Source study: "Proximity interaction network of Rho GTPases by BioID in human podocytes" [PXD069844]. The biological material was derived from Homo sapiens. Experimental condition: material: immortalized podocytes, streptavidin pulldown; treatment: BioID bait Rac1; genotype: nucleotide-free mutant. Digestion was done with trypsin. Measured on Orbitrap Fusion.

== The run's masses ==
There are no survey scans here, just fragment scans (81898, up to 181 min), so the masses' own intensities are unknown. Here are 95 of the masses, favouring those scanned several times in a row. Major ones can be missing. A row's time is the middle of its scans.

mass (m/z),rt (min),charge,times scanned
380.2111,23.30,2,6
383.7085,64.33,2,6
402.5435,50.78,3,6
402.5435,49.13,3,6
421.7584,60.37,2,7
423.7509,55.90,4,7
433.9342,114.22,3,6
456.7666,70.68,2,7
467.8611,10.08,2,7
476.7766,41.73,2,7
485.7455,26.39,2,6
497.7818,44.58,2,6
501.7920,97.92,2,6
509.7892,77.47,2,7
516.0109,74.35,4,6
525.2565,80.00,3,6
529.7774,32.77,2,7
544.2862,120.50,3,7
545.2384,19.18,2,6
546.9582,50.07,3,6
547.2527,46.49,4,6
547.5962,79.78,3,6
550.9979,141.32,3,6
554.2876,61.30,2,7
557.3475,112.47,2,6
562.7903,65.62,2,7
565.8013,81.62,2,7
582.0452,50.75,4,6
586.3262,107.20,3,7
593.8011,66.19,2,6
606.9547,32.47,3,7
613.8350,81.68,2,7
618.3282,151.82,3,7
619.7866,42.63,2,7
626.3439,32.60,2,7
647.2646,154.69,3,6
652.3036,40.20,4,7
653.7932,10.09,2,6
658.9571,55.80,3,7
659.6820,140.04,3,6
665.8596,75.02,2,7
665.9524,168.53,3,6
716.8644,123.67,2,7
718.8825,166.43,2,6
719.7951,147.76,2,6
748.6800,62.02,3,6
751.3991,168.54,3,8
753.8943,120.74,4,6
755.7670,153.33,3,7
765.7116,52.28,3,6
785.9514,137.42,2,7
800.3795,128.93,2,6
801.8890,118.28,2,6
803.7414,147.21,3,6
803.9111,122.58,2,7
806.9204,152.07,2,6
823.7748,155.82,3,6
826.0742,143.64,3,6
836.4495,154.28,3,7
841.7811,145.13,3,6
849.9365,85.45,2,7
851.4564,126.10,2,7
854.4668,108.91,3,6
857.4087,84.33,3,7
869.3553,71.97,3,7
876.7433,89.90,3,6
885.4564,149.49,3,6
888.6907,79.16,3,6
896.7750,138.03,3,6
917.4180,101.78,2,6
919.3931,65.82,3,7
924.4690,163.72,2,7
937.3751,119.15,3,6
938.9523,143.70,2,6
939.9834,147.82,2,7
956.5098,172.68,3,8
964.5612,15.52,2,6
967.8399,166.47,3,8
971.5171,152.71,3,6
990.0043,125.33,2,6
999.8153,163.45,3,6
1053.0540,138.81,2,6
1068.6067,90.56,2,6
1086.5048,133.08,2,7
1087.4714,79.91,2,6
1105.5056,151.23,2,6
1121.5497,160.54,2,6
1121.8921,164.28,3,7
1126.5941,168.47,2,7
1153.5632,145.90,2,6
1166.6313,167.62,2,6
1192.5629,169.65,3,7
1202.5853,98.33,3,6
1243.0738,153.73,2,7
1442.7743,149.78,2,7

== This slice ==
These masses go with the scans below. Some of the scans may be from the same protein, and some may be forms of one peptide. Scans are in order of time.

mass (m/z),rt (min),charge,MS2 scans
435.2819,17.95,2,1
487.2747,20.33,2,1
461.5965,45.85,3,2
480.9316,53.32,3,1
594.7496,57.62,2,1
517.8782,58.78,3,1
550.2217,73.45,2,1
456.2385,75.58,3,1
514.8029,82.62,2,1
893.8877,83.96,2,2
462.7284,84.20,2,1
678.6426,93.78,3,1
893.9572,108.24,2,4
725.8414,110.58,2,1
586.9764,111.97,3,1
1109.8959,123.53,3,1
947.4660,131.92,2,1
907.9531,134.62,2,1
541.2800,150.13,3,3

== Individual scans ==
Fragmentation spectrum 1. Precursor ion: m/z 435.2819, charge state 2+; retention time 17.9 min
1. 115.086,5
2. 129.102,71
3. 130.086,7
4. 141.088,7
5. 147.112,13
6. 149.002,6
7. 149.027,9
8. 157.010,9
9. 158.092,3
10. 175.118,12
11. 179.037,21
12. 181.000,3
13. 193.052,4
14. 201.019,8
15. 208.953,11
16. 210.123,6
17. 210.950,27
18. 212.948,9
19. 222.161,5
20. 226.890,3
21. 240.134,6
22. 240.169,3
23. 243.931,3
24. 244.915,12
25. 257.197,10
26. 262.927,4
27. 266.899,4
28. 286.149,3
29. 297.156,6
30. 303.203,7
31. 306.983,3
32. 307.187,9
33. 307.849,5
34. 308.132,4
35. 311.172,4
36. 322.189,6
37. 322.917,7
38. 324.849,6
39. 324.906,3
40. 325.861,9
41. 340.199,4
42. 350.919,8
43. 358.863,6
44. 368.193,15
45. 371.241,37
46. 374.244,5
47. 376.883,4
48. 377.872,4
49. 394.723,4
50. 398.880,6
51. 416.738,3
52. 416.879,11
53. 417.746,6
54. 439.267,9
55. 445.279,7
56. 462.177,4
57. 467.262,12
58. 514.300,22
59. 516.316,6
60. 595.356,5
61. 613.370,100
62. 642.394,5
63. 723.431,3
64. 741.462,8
Best match: KKPAAAK[Formyl]K (prob. 0.90)
From: ADP-ribosylation factor GTPase-activating protein 2 (ARFGAP2, Q8N6H7)
Ion assignments:
129.102  y1-H2O
130.086  y1-NH3
147.112  y1
240.134  int(PAA)
240.169  b2-NH3
257.197  b2
303.203  y2
307.187  y6(2+)
311.172  int(PAAA)
371.241  y7(2+)
374.244  y3
445.279  y4
467.262  int(PAAAK[Formyl])
516.316  y5
613.370  y6
741.462  y7

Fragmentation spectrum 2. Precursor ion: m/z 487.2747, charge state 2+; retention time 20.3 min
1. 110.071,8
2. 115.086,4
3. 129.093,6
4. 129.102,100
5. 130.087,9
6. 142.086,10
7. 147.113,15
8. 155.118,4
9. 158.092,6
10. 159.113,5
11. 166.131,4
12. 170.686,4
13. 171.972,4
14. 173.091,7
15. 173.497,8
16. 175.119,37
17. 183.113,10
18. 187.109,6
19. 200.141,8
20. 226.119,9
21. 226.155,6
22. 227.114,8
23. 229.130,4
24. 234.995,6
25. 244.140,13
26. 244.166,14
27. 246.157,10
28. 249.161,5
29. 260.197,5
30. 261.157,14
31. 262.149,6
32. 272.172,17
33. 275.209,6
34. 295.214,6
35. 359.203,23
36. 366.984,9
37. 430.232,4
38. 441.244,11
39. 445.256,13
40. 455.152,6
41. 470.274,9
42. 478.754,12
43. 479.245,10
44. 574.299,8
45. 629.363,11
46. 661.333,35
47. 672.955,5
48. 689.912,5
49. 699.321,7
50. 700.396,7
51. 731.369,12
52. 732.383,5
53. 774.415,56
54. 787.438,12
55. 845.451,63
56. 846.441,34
Best match: KALSEAQAR (prob. 0.99)
From: Serine/threonine-protein kinase N2 (PKN2, Q16513)
Ion assignments:
158.092  y1-NH3
175.119  y1
183.113  b2-NH3
200.141  b2
229.130  y2-NH3
246.157  y2
295.214  b3-H2O
445.256  y4
574.299  y5
661.333  y6
774.415  y7
845.451  y8

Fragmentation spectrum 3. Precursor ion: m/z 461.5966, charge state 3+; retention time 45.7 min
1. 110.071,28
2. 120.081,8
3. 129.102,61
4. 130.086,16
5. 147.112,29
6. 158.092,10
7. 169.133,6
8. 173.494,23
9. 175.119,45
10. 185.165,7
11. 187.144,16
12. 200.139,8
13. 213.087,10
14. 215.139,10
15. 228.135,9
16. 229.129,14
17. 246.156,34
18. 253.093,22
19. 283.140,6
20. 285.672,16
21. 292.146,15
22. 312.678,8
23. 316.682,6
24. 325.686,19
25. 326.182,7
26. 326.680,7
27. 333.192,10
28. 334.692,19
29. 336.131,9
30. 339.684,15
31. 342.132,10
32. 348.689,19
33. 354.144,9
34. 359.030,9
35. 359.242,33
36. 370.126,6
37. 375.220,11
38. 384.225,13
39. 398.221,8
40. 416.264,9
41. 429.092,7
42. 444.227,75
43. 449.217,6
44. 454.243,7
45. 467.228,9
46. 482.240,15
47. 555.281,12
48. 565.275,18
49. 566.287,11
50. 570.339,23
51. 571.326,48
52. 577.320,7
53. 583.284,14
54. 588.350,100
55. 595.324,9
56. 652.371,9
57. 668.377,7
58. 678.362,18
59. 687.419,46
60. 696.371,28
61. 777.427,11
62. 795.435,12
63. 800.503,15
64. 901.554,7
Best match: TKDHTLVQTIAR (prob. 0.99)
From: Ribosomal RNA processing protein 1 homolog B (RRP1B, Q14684)
Ion assignments:
110.071  Imm-H
158.092  y1-NH3
175.119  y1
187.144  int(TL-CO)
200.139  int(VQ-CO)
215.139  int(TL)
228.135  int(VQ)
229.129  y2-NH3
246.156  y2
253.093  int(DH)
283.140  b5-H2O(2+)
285.672  y5-H2O(2+)
292.146  b5(2+)
336.131  int(DHT-H2O)
339.684  b6-H2O(2+)
348.689  b6(2+)
354.144  int(DHT)
359.242  y3
398.221  b7(2+)
454.243  a4
467.228  int(DHTL)
482.240  b4
565.275  b5-H2O
570.339  y5-H2O
571.326  y5-NH3
577.320  y10(2+)
583.284  b5
588.350  y5
668.377  a6
678.362  b6-H2O
687.419  y6
696.371  b6
777.427  b7-H2O
795.435  b7
800.503  y7
901.554  y8

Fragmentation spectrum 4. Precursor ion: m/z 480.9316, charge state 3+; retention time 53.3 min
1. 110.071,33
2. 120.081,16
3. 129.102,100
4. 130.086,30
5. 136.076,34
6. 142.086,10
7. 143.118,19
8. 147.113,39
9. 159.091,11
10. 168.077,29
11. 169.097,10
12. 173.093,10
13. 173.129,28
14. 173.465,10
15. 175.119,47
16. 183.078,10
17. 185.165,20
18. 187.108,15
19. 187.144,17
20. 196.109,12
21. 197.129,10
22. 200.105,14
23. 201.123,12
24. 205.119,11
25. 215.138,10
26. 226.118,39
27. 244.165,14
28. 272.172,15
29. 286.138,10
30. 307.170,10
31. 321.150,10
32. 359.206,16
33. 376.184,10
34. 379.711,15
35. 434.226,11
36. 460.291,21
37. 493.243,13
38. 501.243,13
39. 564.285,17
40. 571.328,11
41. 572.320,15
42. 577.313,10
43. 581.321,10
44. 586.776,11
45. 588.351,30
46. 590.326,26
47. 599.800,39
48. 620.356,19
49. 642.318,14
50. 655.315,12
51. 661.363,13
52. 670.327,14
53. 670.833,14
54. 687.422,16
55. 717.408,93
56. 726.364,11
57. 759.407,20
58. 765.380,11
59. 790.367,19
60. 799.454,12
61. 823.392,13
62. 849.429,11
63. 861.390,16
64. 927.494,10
Relative to scan 3, this peptide measures about 58.00 Da heavier. Shared peaks include scan 3's y1, y5 and y6. Shifted by that mass, divided by the ion's charge: scan 3's b5(2+) to 321.150.
Best match: TK[Carboxymethyl]DHTLVQTIAR (prob. 0.70) / other (prob. 0.30)
From: Ribosomal RNA processing protein 1 homolog B (RRP1B, Q14684), if the peptide is right
Ion assignments:
110.071  Imm-H
175.119  y1
321.150  b5(2+)
460.291  y4
571.328  y5-NH3
588.351  y5
661.363  y11-H2O(2+)
687.422  y6

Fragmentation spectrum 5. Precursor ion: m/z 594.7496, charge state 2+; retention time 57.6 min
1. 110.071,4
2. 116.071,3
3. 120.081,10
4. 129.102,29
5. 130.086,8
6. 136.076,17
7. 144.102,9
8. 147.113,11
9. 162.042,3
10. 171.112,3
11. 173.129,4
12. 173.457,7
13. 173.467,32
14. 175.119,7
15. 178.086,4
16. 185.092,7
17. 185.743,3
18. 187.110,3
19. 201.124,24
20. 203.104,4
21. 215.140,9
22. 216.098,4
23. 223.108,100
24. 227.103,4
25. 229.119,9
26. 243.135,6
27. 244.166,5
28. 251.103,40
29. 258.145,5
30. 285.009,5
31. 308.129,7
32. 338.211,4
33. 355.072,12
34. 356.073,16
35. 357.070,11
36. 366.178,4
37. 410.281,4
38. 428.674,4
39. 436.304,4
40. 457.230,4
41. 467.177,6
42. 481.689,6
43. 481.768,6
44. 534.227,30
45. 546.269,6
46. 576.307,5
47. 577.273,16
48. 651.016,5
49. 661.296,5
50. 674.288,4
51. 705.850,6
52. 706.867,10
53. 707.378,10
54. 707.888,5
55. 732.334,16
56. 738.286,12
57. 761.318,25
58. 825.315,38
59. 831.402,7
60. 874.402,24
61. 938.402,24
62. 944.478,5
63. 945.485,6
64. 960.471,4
Best match: SYLSGM[Oxidation]PEC[Carboxymethyl]K (prob. 0.99)
From: AP-2 complex subunit mu (AP2M1, Q96CW1)
Ion assignments:
129.102  y1-H2O
130.086  y1-NH3
136.076  Imm-Y
147.113  y1
223.108  a2
251.103  b2
258.145  int(LSG)
308.129  y2
534.227  y4
674.288  y6-CH4SO
738.286  y6
761.318  y7-CH4SO
825.315  y7
874.402  y8-CH4SO
938.402  y8

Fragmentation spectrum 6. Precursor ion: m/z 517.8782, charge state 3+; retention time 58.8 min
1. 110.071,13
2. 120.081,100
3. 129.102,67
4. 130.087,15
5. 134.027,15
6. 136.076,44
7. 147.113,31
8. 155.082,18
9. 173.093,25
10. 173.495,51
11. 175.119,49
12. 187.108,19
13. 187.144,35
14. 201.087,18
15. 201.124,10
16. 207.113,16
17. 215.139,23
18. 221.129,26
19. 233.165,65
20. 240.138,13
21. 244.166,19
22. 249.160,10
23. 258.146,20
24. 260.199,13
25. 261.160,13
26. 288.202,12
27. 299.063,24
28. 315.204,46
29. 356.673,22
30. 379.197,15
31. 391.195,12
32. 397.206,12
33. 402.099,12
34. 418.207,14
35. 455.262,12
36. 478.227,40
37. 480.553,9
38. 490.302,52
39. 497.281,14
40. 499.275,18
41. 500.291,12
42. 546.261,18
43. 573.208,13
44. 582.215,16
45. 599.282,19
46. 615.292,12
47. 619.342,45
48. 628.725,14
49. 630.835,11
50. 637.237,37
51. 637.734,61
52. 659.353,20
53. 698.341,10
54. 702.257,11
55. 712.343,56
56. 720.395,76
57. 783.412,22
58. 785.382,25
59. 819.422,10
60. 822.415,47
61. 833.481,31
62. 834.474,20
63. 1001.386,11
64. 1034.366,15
Best match: LFQEC[Carboxymethyl]C[Carboxymethyl]PHSTDR (prob. 0.99)
From: Heterogeneous nuclear ribonucleoprotein K (HNRNPK, P61978)
Ion assignments:
110.071  Imm-H
120.081  Imm-F
175.119  y1
233.165  a2
261.160  b2
356.673  y6(2+)
391.195  y3
478.227  y4
573.208  y9-H2O(2+)
582.215  y9(2+)
615.292  y5
637.237  y10-H2O(2+)
637.734  y10-NH3(2+)
712.343  y6
1034.366  y8

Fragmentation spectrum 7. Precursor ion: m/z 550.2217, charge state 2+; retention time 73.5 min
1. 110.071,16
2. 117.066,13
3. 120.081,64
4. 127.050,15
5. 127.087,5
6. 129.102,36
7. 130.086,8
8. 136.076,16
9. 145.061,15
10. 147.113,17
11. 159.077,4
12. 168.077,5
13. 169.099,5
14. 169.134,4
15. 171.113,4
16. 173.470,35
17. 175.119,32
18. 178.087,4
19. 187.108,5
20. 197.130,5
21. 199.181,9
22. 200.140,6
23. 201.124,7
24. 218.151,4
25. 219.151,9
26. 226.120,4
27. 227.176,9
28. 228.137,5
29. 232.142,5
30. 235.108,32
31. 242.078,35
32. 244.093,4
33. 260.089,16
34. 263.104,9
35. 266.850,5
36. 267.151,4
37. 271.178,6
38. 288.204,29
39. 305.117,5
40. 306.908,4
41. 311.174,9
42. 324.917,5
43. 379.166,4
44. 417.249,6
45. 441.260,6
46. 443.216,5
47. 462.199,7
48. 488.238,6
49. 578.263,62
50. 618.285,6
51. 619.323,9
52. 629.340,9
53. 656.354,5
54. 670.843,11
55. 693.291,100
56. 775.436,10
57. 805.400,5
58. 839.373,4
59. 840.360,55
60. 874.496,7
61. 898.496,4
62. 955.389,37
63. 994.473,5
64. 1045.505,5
Best match: GSDFDC[Carboxymethyl]ELR (prob. 0.99)
From: Heterogeneous nuclear ribonucleoprotein K (HNRNPK, P61978)
Ion assignments:
117.066  a2
120.081  Imm-F
127.050  b2-H2O
145.061  b2
175.119  y1
235.108  int(DF-CO)
242.078  b3-H2O
260.089  b3
263.104  int(DF)
271.178  y2-NH3
288.204  y2
417.249  y3
578.263  y4
693.291  y5
840.360  y6
955.389  y7

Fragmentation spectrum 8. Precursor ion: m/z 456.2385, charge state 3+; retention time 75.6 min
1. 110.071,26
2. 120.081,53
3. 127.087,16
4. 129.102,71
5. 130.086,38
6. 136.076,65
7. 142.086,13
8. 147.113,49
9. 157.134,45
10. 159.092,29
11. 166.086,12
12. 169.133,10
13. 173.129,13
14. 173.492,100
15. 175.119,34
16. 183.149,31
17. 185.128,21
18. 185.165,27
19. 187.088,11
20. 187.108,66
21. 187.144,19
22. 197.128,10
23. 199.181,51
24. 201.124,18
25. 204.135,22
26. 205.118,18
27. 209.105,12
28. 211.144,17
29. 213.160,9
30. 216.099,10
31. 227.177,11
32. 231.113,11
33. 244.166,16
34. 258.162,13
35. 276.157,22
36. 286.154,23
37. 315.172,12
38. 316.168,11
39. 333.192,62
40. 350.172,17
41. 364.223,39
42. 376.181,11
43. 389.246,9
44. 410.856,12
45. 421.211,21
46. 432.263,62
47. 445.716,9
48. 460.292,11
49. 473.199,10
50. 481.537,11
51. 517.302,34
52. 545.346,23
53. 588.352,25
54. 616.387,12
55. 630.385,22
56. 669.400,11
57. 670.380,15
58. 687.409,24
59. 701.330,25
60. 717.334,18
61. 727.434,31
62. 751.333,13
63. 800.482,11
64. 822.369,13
Best match: YK[Carboxymethyl]ASENAIVWK (prob. 0.75) / other (prob. 0.25)
From: AP-2 complex subunit mu (AP2M1, Q96CW1), if the peptide is right
Ion assignments:
129.102  y1-H2O
130.086  y1-NH3
136.076  Imm-Y
147.113  y1
159.092  Imm-W
316.168  y2-NH3
333.192  y2
350.172  b2
421.211  b3
432.263  y3
545.346  y4
616.387  y5
751.333  b6
822.369  b7

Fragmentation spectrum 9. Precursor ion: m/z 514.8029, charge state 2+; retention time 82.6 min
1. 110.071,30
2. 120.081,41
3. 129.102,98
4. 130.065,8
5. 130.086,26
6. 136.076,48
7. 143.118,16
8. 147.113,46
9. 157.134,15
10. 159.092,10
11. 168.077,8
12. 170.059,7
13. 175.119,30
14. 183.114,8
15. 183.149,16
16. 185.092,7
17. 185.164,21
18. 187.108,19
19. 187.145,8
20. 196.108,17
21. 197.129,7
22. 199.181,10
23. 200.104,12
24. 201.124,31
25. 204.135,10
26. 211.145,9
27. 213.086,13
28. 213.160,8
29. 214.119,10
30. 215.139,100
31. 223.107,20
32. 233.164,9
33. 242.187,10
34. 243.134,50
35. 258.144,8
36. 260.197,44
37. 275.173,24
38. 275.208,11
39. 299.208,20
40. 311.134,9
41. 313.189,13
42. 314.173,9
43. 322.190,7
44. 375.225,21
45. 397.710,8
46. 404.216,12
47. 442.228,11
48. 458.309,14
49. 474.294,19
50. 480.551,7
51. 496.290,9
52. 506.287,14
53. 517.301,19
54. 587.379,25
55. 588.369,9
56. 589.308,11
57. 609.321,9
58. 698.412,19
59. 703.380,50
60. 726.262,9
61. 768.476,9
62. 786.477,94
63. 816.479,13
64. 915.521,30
Best match: LEAQLVDLK (prob. 0.99)
From: Golgi-associated PDZ and coiled-coil motif-containing protein (GOPC, Q9HD26)
Ion assignments:
129.102  y1-H2O
130.086  y1-NH3
147.113  y1
215.139  a2
242.187  y2-H2O
243.134  b2
260.197  y2
313.189  int(AQL)
314.173  b3
375.225  y3
442.228  b4
474.294  y4
506.287  precursor-NH3(2+)
587.379  y5
698.412  y6-NH3
786.477  y7
915.521  y8

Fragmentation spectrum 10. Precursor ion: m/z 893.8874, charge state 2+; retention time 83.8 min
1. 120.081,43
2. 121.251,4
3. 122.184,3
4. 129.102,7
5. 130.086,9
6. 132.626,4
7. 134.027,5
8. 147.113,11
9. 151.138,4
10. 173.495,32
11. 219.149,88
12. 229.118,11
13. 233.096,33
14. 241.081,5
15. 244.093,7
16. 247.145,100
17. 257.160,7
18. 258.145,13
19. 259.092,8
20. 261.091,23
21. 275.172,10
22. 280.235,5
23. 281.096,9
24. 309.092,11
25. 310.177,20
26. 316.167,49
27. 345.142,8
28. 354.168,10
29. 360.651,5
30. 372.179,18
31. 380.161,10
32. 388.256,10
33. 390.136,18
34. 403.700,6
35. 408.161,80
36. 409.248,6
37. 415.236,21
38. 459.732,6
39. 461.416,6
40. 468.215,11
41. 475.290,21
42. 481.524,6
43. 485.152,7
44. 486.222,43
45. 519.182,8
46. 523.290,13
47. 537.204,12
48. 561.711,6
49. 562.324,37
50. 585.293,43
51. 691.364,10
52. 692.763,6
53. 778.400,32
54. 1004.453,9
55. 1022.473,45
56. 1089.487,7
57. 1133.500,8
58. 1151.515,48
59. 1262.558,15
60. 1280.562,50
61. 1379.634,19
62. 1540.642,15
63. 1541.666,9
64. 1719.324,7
Best match: VFC[Carboxymethyl]VEEEDSESSLQK (prob. 0.99)
From: Ribosomal RNA processing protein 1 homolog B (RRP1B, Q14684)
Ion assignments:
120.081  Imm-F
129.102  y1-H2O
130.086  y1-NH3
147.113  y1
219.149  a2
229.118  int(VE)
233.096  int(C[Carboxymethyl]V-CO)
241.081  int(EE-H2O)
247.145  b2
257.160  y2-H2O
258.145  y2-NH3
259.092  int(EE)
261.091  int(C[Carboxymethyl]V)
275.172  y2
281.096  int(FC[Carboxymethyl]-CO)
309.092  int(FC[Carboxymethyl])
380.161  a3
388.256  y3
390.136  int(C[Carboxymethyl]VE)
408.161  b3
475.290  y4
519.182  int(C[Carboxymethyl]VEE)
537.204  int(FC[Carboxymethyl]VE)
562.324  y5
691.364  y6
778.400  y7
1004.453  y9-H2O
1022.473  y9
1133.500  y10-H2O
1151.515  y10
1262.558  y11-H2O
1280.562  y11
1379.634  y12
1540.642  y13

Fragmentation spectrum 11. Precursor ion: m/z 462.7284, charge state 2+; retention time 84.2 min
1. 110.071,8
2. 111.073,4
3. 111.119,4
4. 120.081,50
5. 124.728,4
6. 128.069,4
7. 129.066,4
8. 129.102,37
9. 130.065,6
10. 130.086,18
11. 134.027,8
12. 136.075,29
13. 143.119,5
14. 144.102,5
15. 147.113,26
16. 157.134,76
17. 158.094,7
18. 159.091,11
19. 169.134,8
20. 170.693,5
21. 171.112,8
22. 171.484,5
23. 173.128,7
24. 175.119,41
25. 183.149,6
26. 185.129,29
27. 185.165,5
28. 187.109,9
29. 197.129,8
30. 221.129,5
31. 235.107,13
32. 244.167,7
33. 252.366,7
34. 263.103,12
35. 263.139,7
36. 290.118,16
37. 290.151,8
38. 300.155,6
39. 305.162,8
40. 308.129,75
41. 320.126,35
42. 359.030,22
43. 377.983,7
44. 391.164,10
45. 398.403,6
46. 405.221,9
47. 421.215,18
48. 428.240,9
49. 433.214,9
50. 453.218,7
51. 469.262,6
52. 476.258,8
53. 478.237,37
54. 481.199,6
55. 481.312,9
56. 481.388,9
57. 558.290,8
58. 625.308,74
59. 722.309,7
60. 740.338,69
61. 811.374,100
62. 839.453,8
Best match: IADFGLC[Carboxymethyl]K (prob. 0.99)
From: Serine/threonine-protein kinase N2 (PKN2, Q16513) (or a close relative)
Ion assignments:
120.081  Imm-F
129.102  y1-H2O
130.086  y1-NH3
147.113  y1
157.134  a2
185.129  b2
263.103  int(DF)
290.118  y2-H2O
300.155  b3
308.129  y2
320.126  int(DFG)
391.164  int(ADFG)
421.215  y3
433.214  int(DFGL)
478.237  y4
625.308  y5
722.309  y6-H2O
740.338  y6
811.374  y7

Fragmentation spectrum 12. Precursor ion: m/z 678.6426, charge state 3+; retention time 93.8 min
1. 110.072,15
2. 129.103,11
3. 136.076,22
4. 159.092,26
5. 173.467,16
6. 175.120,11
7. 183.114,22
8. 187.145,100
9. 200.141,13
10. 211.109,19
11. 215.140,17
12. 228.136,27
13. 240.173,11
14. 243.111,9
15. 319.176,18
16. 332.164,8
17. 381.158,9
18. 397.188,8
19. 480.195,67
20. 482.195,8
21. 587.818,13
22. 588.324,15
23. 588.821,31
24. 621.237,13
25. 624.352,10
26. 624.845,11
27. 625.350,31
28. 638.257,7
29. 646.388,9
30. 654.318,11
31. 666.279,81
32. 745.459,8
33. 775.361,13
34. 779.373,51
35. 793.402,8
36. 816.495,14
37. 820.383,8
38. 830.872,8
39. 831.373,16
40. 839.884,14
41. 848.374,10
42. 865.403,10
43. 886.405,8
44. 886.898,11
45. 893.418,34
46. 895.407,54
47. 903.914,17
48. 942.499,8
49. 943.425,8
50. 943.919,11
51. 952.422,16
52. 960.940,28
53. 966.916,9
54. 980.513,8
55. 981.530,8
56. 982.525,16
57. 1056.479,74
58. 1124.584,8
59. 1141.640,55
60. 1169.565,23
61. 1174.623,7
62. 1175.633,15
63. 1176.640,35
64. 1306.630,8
Best match: LNQENEHIYNLWC[Carboxymethyl]SGR (prob. 0.90)
From: PAT complex subunit CCDC47 (CCDC47, Q96A33)
Ion assignments:
110.072  Imm-H
136.076  Imm-Y
159.092  Imm-W
175.120  y1
200.141  a2
211.109  b2-NH3
228.136  b2
319.176  y3
381.158  int(NEH)
480.195  y4
666.279  y5
775.361  y12(2+)
779.373  y6
830.872  y13-H2O(2+)
831.373  y13-NH3(2+)
839.884  y13(2+)
848.374  b7-NH3
865.403  b7
893.418  y7
895.407  y14-NH3(2+)
903.914  y14(2+)
952.422  y15-NH3(2+)
960.940  y15(2+)
1056.479  y8
1169.565  y9
1306.630  y10

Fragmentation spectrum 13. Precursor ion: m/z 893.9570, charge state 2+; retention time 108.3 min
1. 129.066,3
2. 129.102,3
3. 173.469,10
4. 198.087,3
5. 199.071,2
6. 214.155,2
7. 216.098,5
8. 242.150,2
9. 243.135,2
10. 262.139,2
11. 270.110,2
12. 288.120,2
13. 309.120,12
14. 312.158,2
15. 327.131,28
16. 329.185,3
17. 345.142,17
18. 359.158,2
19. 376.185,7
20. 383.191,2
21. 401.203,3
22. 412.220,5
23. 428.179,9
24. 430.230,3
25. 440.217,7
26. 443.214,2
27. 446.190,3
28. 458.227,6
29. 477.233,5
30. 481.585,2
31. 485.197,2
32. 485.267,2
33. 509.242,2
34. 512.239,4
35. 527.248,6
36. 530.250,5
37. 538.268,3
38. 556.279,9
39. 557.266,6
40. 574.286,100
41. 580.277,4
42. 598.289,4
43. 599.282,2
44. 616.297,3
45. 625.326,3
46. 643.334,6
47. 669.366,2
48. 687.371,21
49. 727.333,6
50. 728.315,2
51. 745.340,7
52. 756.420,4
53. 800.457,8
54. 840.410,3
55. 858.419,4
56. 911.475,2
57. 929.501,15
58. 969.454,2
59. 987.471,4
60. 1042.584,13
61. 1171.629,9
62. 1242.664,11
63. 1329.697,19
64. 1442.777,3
Best match: ESQISAEIELLPTNDK (prob. 0.99)
From: AP-2 complex subunit mu (AP2M1, Q96CW1)
Ion assignments:
129.102  y1-H2O
198.087  int(SQ-H2O)
199.071  b2-H2O
214.155  int(QI-CO)
216.098  int(SQ)
242.150  int(QI)
243.135  int(EI)
262.139  y2
270.110  int(SAE-H2O)
288.120  int(SAE)
327.131  b3-H2O
329.185  int(SQI)
345.142  b3
359.158  y3-NH3
376.185  y3
401.203  int(ISAE)
428.179  int(PTND)
430.230  a4
440.217  b4-H2O
443.214  int(AEIE)
458.227  b4
477.233  y4
485.267  int(EIEL)
527.248  b5-H2O
556.279  y5-H2O
574.286  y5
598.289  b6-H2O
616.297  b6
669.366  y6-H2O
687.371  y6
727.333  b7-H2O
728.315  b7-NH3
745.340  b7
800.457  y7
840.410  b8-H2O
858.419  b8
929.501  y8
969.454  b9-H2O
987.471  b9
1042.584  y9
1171.629  y10
1242.664  y11
1329.697  y12
1442.777  y13

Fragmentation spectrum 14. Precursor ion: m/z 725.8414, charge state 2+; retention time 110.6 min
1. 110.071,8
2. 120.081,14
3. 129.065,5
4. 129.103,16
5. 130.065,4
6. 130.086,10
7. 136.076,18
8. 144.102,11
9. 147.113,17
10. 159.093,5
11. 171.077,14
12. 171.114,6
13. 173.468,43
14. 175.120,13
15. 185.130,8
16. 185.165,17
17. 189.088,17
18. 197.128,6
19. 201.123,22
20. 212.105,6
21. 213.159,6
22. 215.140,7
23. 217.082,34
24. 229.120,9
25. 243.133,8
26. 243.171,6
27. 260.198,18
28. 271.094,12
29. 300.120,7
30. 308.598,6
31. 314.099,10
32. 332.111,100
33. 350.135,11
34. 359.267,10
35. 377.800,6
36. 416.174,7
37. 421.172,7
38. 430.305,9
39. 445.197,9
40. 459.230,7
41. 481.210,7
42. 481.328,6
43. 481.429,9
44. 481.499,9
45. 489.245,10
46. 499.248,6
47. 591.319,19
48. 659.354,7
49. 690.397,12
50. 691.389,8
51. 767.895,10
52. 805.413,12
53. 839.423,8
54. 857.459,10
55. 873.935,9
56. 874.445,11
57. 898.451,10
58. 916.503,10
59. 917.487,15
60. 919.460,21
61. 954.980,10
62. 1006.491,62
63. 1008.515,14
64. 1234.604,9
Best match: TDDLSNDVC[Carboxymethyl]AVLK (prob. 0.99)
From: Serine/threonine-protein kinase N2 (PKN2, Q16513)
Ion assignments:
129.103  y1-H2O
130.086  y1-NH3
147.113  y1
171.114  int(AV)
185.165  int(VL-CO)
189.088  a2
201.123  int(LS)
213.159  int(VL)
217.082  b2
229.120  int(DL)
243.171  y2-NH3
260.198  y2
314.099  b3-H2O
332.111  b3
359.267  y3
430.305  y4
445.197  b4
591.319  y5
805.413  y7
919.460  y8
1006.491  y9
1234.604  y11

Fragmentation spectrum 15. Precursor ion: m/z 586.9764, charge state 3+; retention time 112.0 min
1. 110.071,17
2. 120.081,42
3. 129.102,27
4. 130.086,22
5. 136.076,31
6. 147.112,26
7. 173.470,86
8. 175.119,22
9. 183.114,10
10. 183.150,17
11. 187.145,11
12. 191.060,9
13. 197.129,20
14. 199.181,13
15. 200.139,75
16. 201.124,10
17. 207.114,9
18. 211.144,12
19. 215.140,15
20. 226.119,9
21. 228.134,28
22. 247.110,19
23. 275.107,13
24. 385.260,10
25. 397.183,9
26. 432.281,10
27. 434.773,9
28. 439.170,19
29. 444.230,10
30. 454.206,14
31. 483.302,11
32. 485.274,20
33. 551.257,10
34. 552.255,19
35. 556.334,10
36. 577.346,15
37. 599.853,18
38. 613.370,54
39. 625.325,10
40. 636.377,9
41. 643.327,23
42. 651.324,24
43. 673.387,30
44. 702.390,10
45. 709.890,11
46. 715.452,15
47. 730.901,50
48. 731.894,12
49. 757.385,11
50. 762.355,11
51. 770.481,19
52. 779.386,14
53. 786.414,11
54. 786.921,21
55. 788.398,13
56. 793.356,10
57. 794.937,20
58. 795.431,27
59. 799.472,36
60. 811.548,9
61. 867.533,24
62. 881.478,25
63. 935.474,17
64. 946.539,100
Best match: IPTPLNTSGVQVIC[Carboxymethyl]MK (prob. 0.99)
From: AP-2 complex subunit mu (AP2M1, Q96CW1)
Ion assignments:
129.102  y1-H2O
130.086  y1-NH3
147.112  y1
183.150  a2
211.144  b2
439.170  y3
552.255  y4
636.377  b6
651.324  y5
762.355  y6-NH3
779.386  y6
881.478  b9
935.474  y8

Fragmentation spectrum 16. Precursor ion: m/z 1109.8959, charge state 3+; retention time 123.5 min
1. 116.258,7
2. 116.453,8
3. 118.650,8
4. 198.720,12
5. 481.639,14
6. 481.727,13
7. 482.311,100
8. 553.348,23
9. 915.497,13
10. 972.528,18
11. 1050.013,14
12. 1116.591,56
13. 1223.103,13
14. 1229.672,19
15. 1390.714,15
Best match: GPSPRPPATAYDAPASAFGSSLLGSGGSAFAPPLR (prob. 0.60) / other (prob. 0.40)
From: RelA-associated inhibitor (PPP1R13L, Q8WUF5), if the peptide is right
Ion assignments:
482.311  y4
553.348  y5
915.497  y9
972.528  y10
1050.013  b22(2+)
1116.591  y12
1229.672  y13

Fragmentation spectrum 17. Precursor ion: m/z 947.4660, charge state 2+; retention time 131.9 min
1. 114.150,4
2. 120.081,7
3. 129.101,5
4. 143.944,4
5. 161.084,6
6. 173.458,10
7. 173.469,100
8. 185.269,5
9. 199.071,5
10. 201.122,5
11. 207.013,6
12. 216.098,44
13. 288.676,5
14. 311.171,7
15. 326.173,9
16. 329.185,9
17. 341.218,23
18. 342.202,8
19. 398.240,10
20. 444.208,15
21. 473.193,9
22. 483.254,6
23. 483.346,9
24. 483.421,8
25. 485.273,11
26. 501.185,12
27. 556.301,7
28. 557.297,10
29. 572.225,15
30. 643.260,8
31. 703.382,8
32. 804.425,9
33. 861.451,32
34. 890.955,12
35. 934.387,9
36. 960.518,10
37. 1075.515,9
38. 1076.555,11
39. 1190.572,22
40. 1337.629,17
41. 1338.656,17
Best match: SQLDLFDDVGTFASGPPK (prob. 0.99)
From: ADP-ribosylation factor GTPase-activating protein 2 (ARFGAP2, Q8N6H7)
Ion assignments:
120.081  Imm-F
129.101  y1-H2O
199.071  b2-NH3
216.098  b2
311.171  b3-H2O
329.185  b3
341.218  y3
342.202  int(LDL)
398.240  y4
444.208  b4
485.273  y5
556.301  y6
557.297  b5
703.382  y7
804.425  y8
861.451  y9
960.518  y10
1190.572  y12
1337.629  y13

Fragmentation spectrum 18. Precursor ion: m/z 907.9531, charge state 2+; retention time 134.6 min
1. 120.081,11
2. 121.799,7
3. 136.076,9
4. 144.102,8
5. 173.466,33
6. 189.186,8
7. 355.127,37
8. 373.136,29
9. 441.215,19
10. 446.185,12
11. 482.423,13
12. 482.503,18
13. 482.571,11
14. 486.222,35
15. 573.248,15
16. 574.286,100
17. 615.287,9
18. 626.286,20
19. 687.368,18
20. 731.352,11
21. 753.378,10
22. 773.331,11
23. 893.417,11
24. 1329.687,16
Best match: [Formyl]-ESQISAEIELLPTNDK (prob. 0.40) / other (prob. 0.60)
From: AP-2 complex subunit mu (AP2M1, Q96CW1), if the peptide is right
Ion assignments:
355.127  b3-H2O
373.136  b3
486.222  b4
573.248  b5
574.286  y5
626.286  b6-H2O
687.368  y6
773.331  b7
1329.687  y12

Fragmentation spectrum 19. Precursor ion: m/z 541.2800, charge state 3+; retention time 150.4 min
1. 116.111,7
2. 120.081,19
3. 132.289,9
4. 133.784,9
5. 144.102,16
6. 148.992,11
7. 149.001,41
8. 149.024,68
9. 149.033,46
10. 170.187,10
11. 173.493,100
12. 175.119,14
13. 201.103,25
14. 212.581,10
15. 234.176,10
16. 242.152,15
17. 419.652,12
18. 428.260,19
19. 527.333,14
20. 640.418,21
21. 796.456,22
Best match: unassigned

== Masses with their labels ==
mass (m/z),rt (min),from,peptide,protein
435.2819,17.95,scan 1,KKPAAAK[Formyl]K,ARFGAP2
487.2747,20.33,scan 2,KALSEAQAR,PKN2
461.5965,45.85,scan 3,TKDHTLVQTIAR,RRP1B
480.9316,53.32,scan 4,TK[Carboxymethyl]DHTLVQTIAR (uncertain),"RRP1B, if the peptide is right"
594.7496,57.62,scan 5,SYLSGM[Oxidation]PEC[Carboxymethyl]K,AP2M1
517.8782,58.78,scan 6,LFQEC[Carboxymethyl]C[Carboxymethyl]PHSTDR,HNRNPK
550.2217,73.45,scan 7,GSDFDC[Carboxymethyl]ELR,HNRNPK
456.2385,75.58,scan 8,YK[Carboxymethyl]ASENAIVWK (uncertain),"AP2M1, if the peptide is right"
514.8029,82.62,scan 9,LEAQLVDLK,GOPC
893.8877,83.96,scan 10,VFC[Carboxymethyl]VEEEDSESSLQK,RRP1B
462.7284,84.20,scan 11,IADFGLC[Carboxymethyl]K,PKN2 (or a close relative)
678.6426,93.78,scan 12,LNQENEHIYNLWC[Carboxymethyl]SGR,CCDC47
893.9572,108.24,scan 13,ESQISAEIELLPTNDK,AP2M1
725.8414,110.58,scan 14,TDDLSNDVC[Carboxymethyl]AVLK,PKN2
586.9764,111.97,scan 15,IPTPLNTSGVQVIC[Carboxymethyl]MK,AP2M1
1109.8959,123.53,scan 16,GPSPRPPATAYDAPASAFGSSLLGSGGSAFAPPLR (uncertain),"PPP1R13L, if the peptide is right"
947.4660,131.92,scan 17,SQLDLFDDVGTFASGPPK,ARFGAP2
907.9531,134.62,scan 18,[Formyl]-ESQISAEIELLPTNDK (only a guess),"AP2M1, if the peptide is right"
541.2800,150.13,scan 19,unknown,-

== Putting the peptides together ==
- Scans 1 and 17: 2 peptides of ADP-ribosylation factor GTPase-activating protein 2 (ARFGAP2, Q8N6H7). These scans cover residues 216-223 and 340-357 of its 521 residues.
- Scans 2, 11 and 14: 3 peptides of Serine/threonine-protein kinase N2 (PKN2, Q16513). These scans cover residues 252-260, 386-398 and 798-805 of its 984 residues. 1 of the peptides could also come from a close relative.
- Scans 3 and 10: 2 peptides of Ribosomal RNA processing protein 1 homolog B (RRP1B, Q14684). These scans cover residues 203-214 and 384-398 of its 758 residues. Scan 4 may belong here too.
- Scans 5, 13 and 15: 3 peptides of AP-2 complex subunit mu (AP2M1, Q96CW1). These scans cover residues 204-213, 324-339 and 363-378 of its 435 residues. Scans 8 and 18 may belong here too.
- Scans 6 and 7: 2 peptides of Heterogeneous nuclear ribonucleoprotein K (HNRNPK, P61978). These scans cover residues 140-148 and 180-191 of its 463 residues.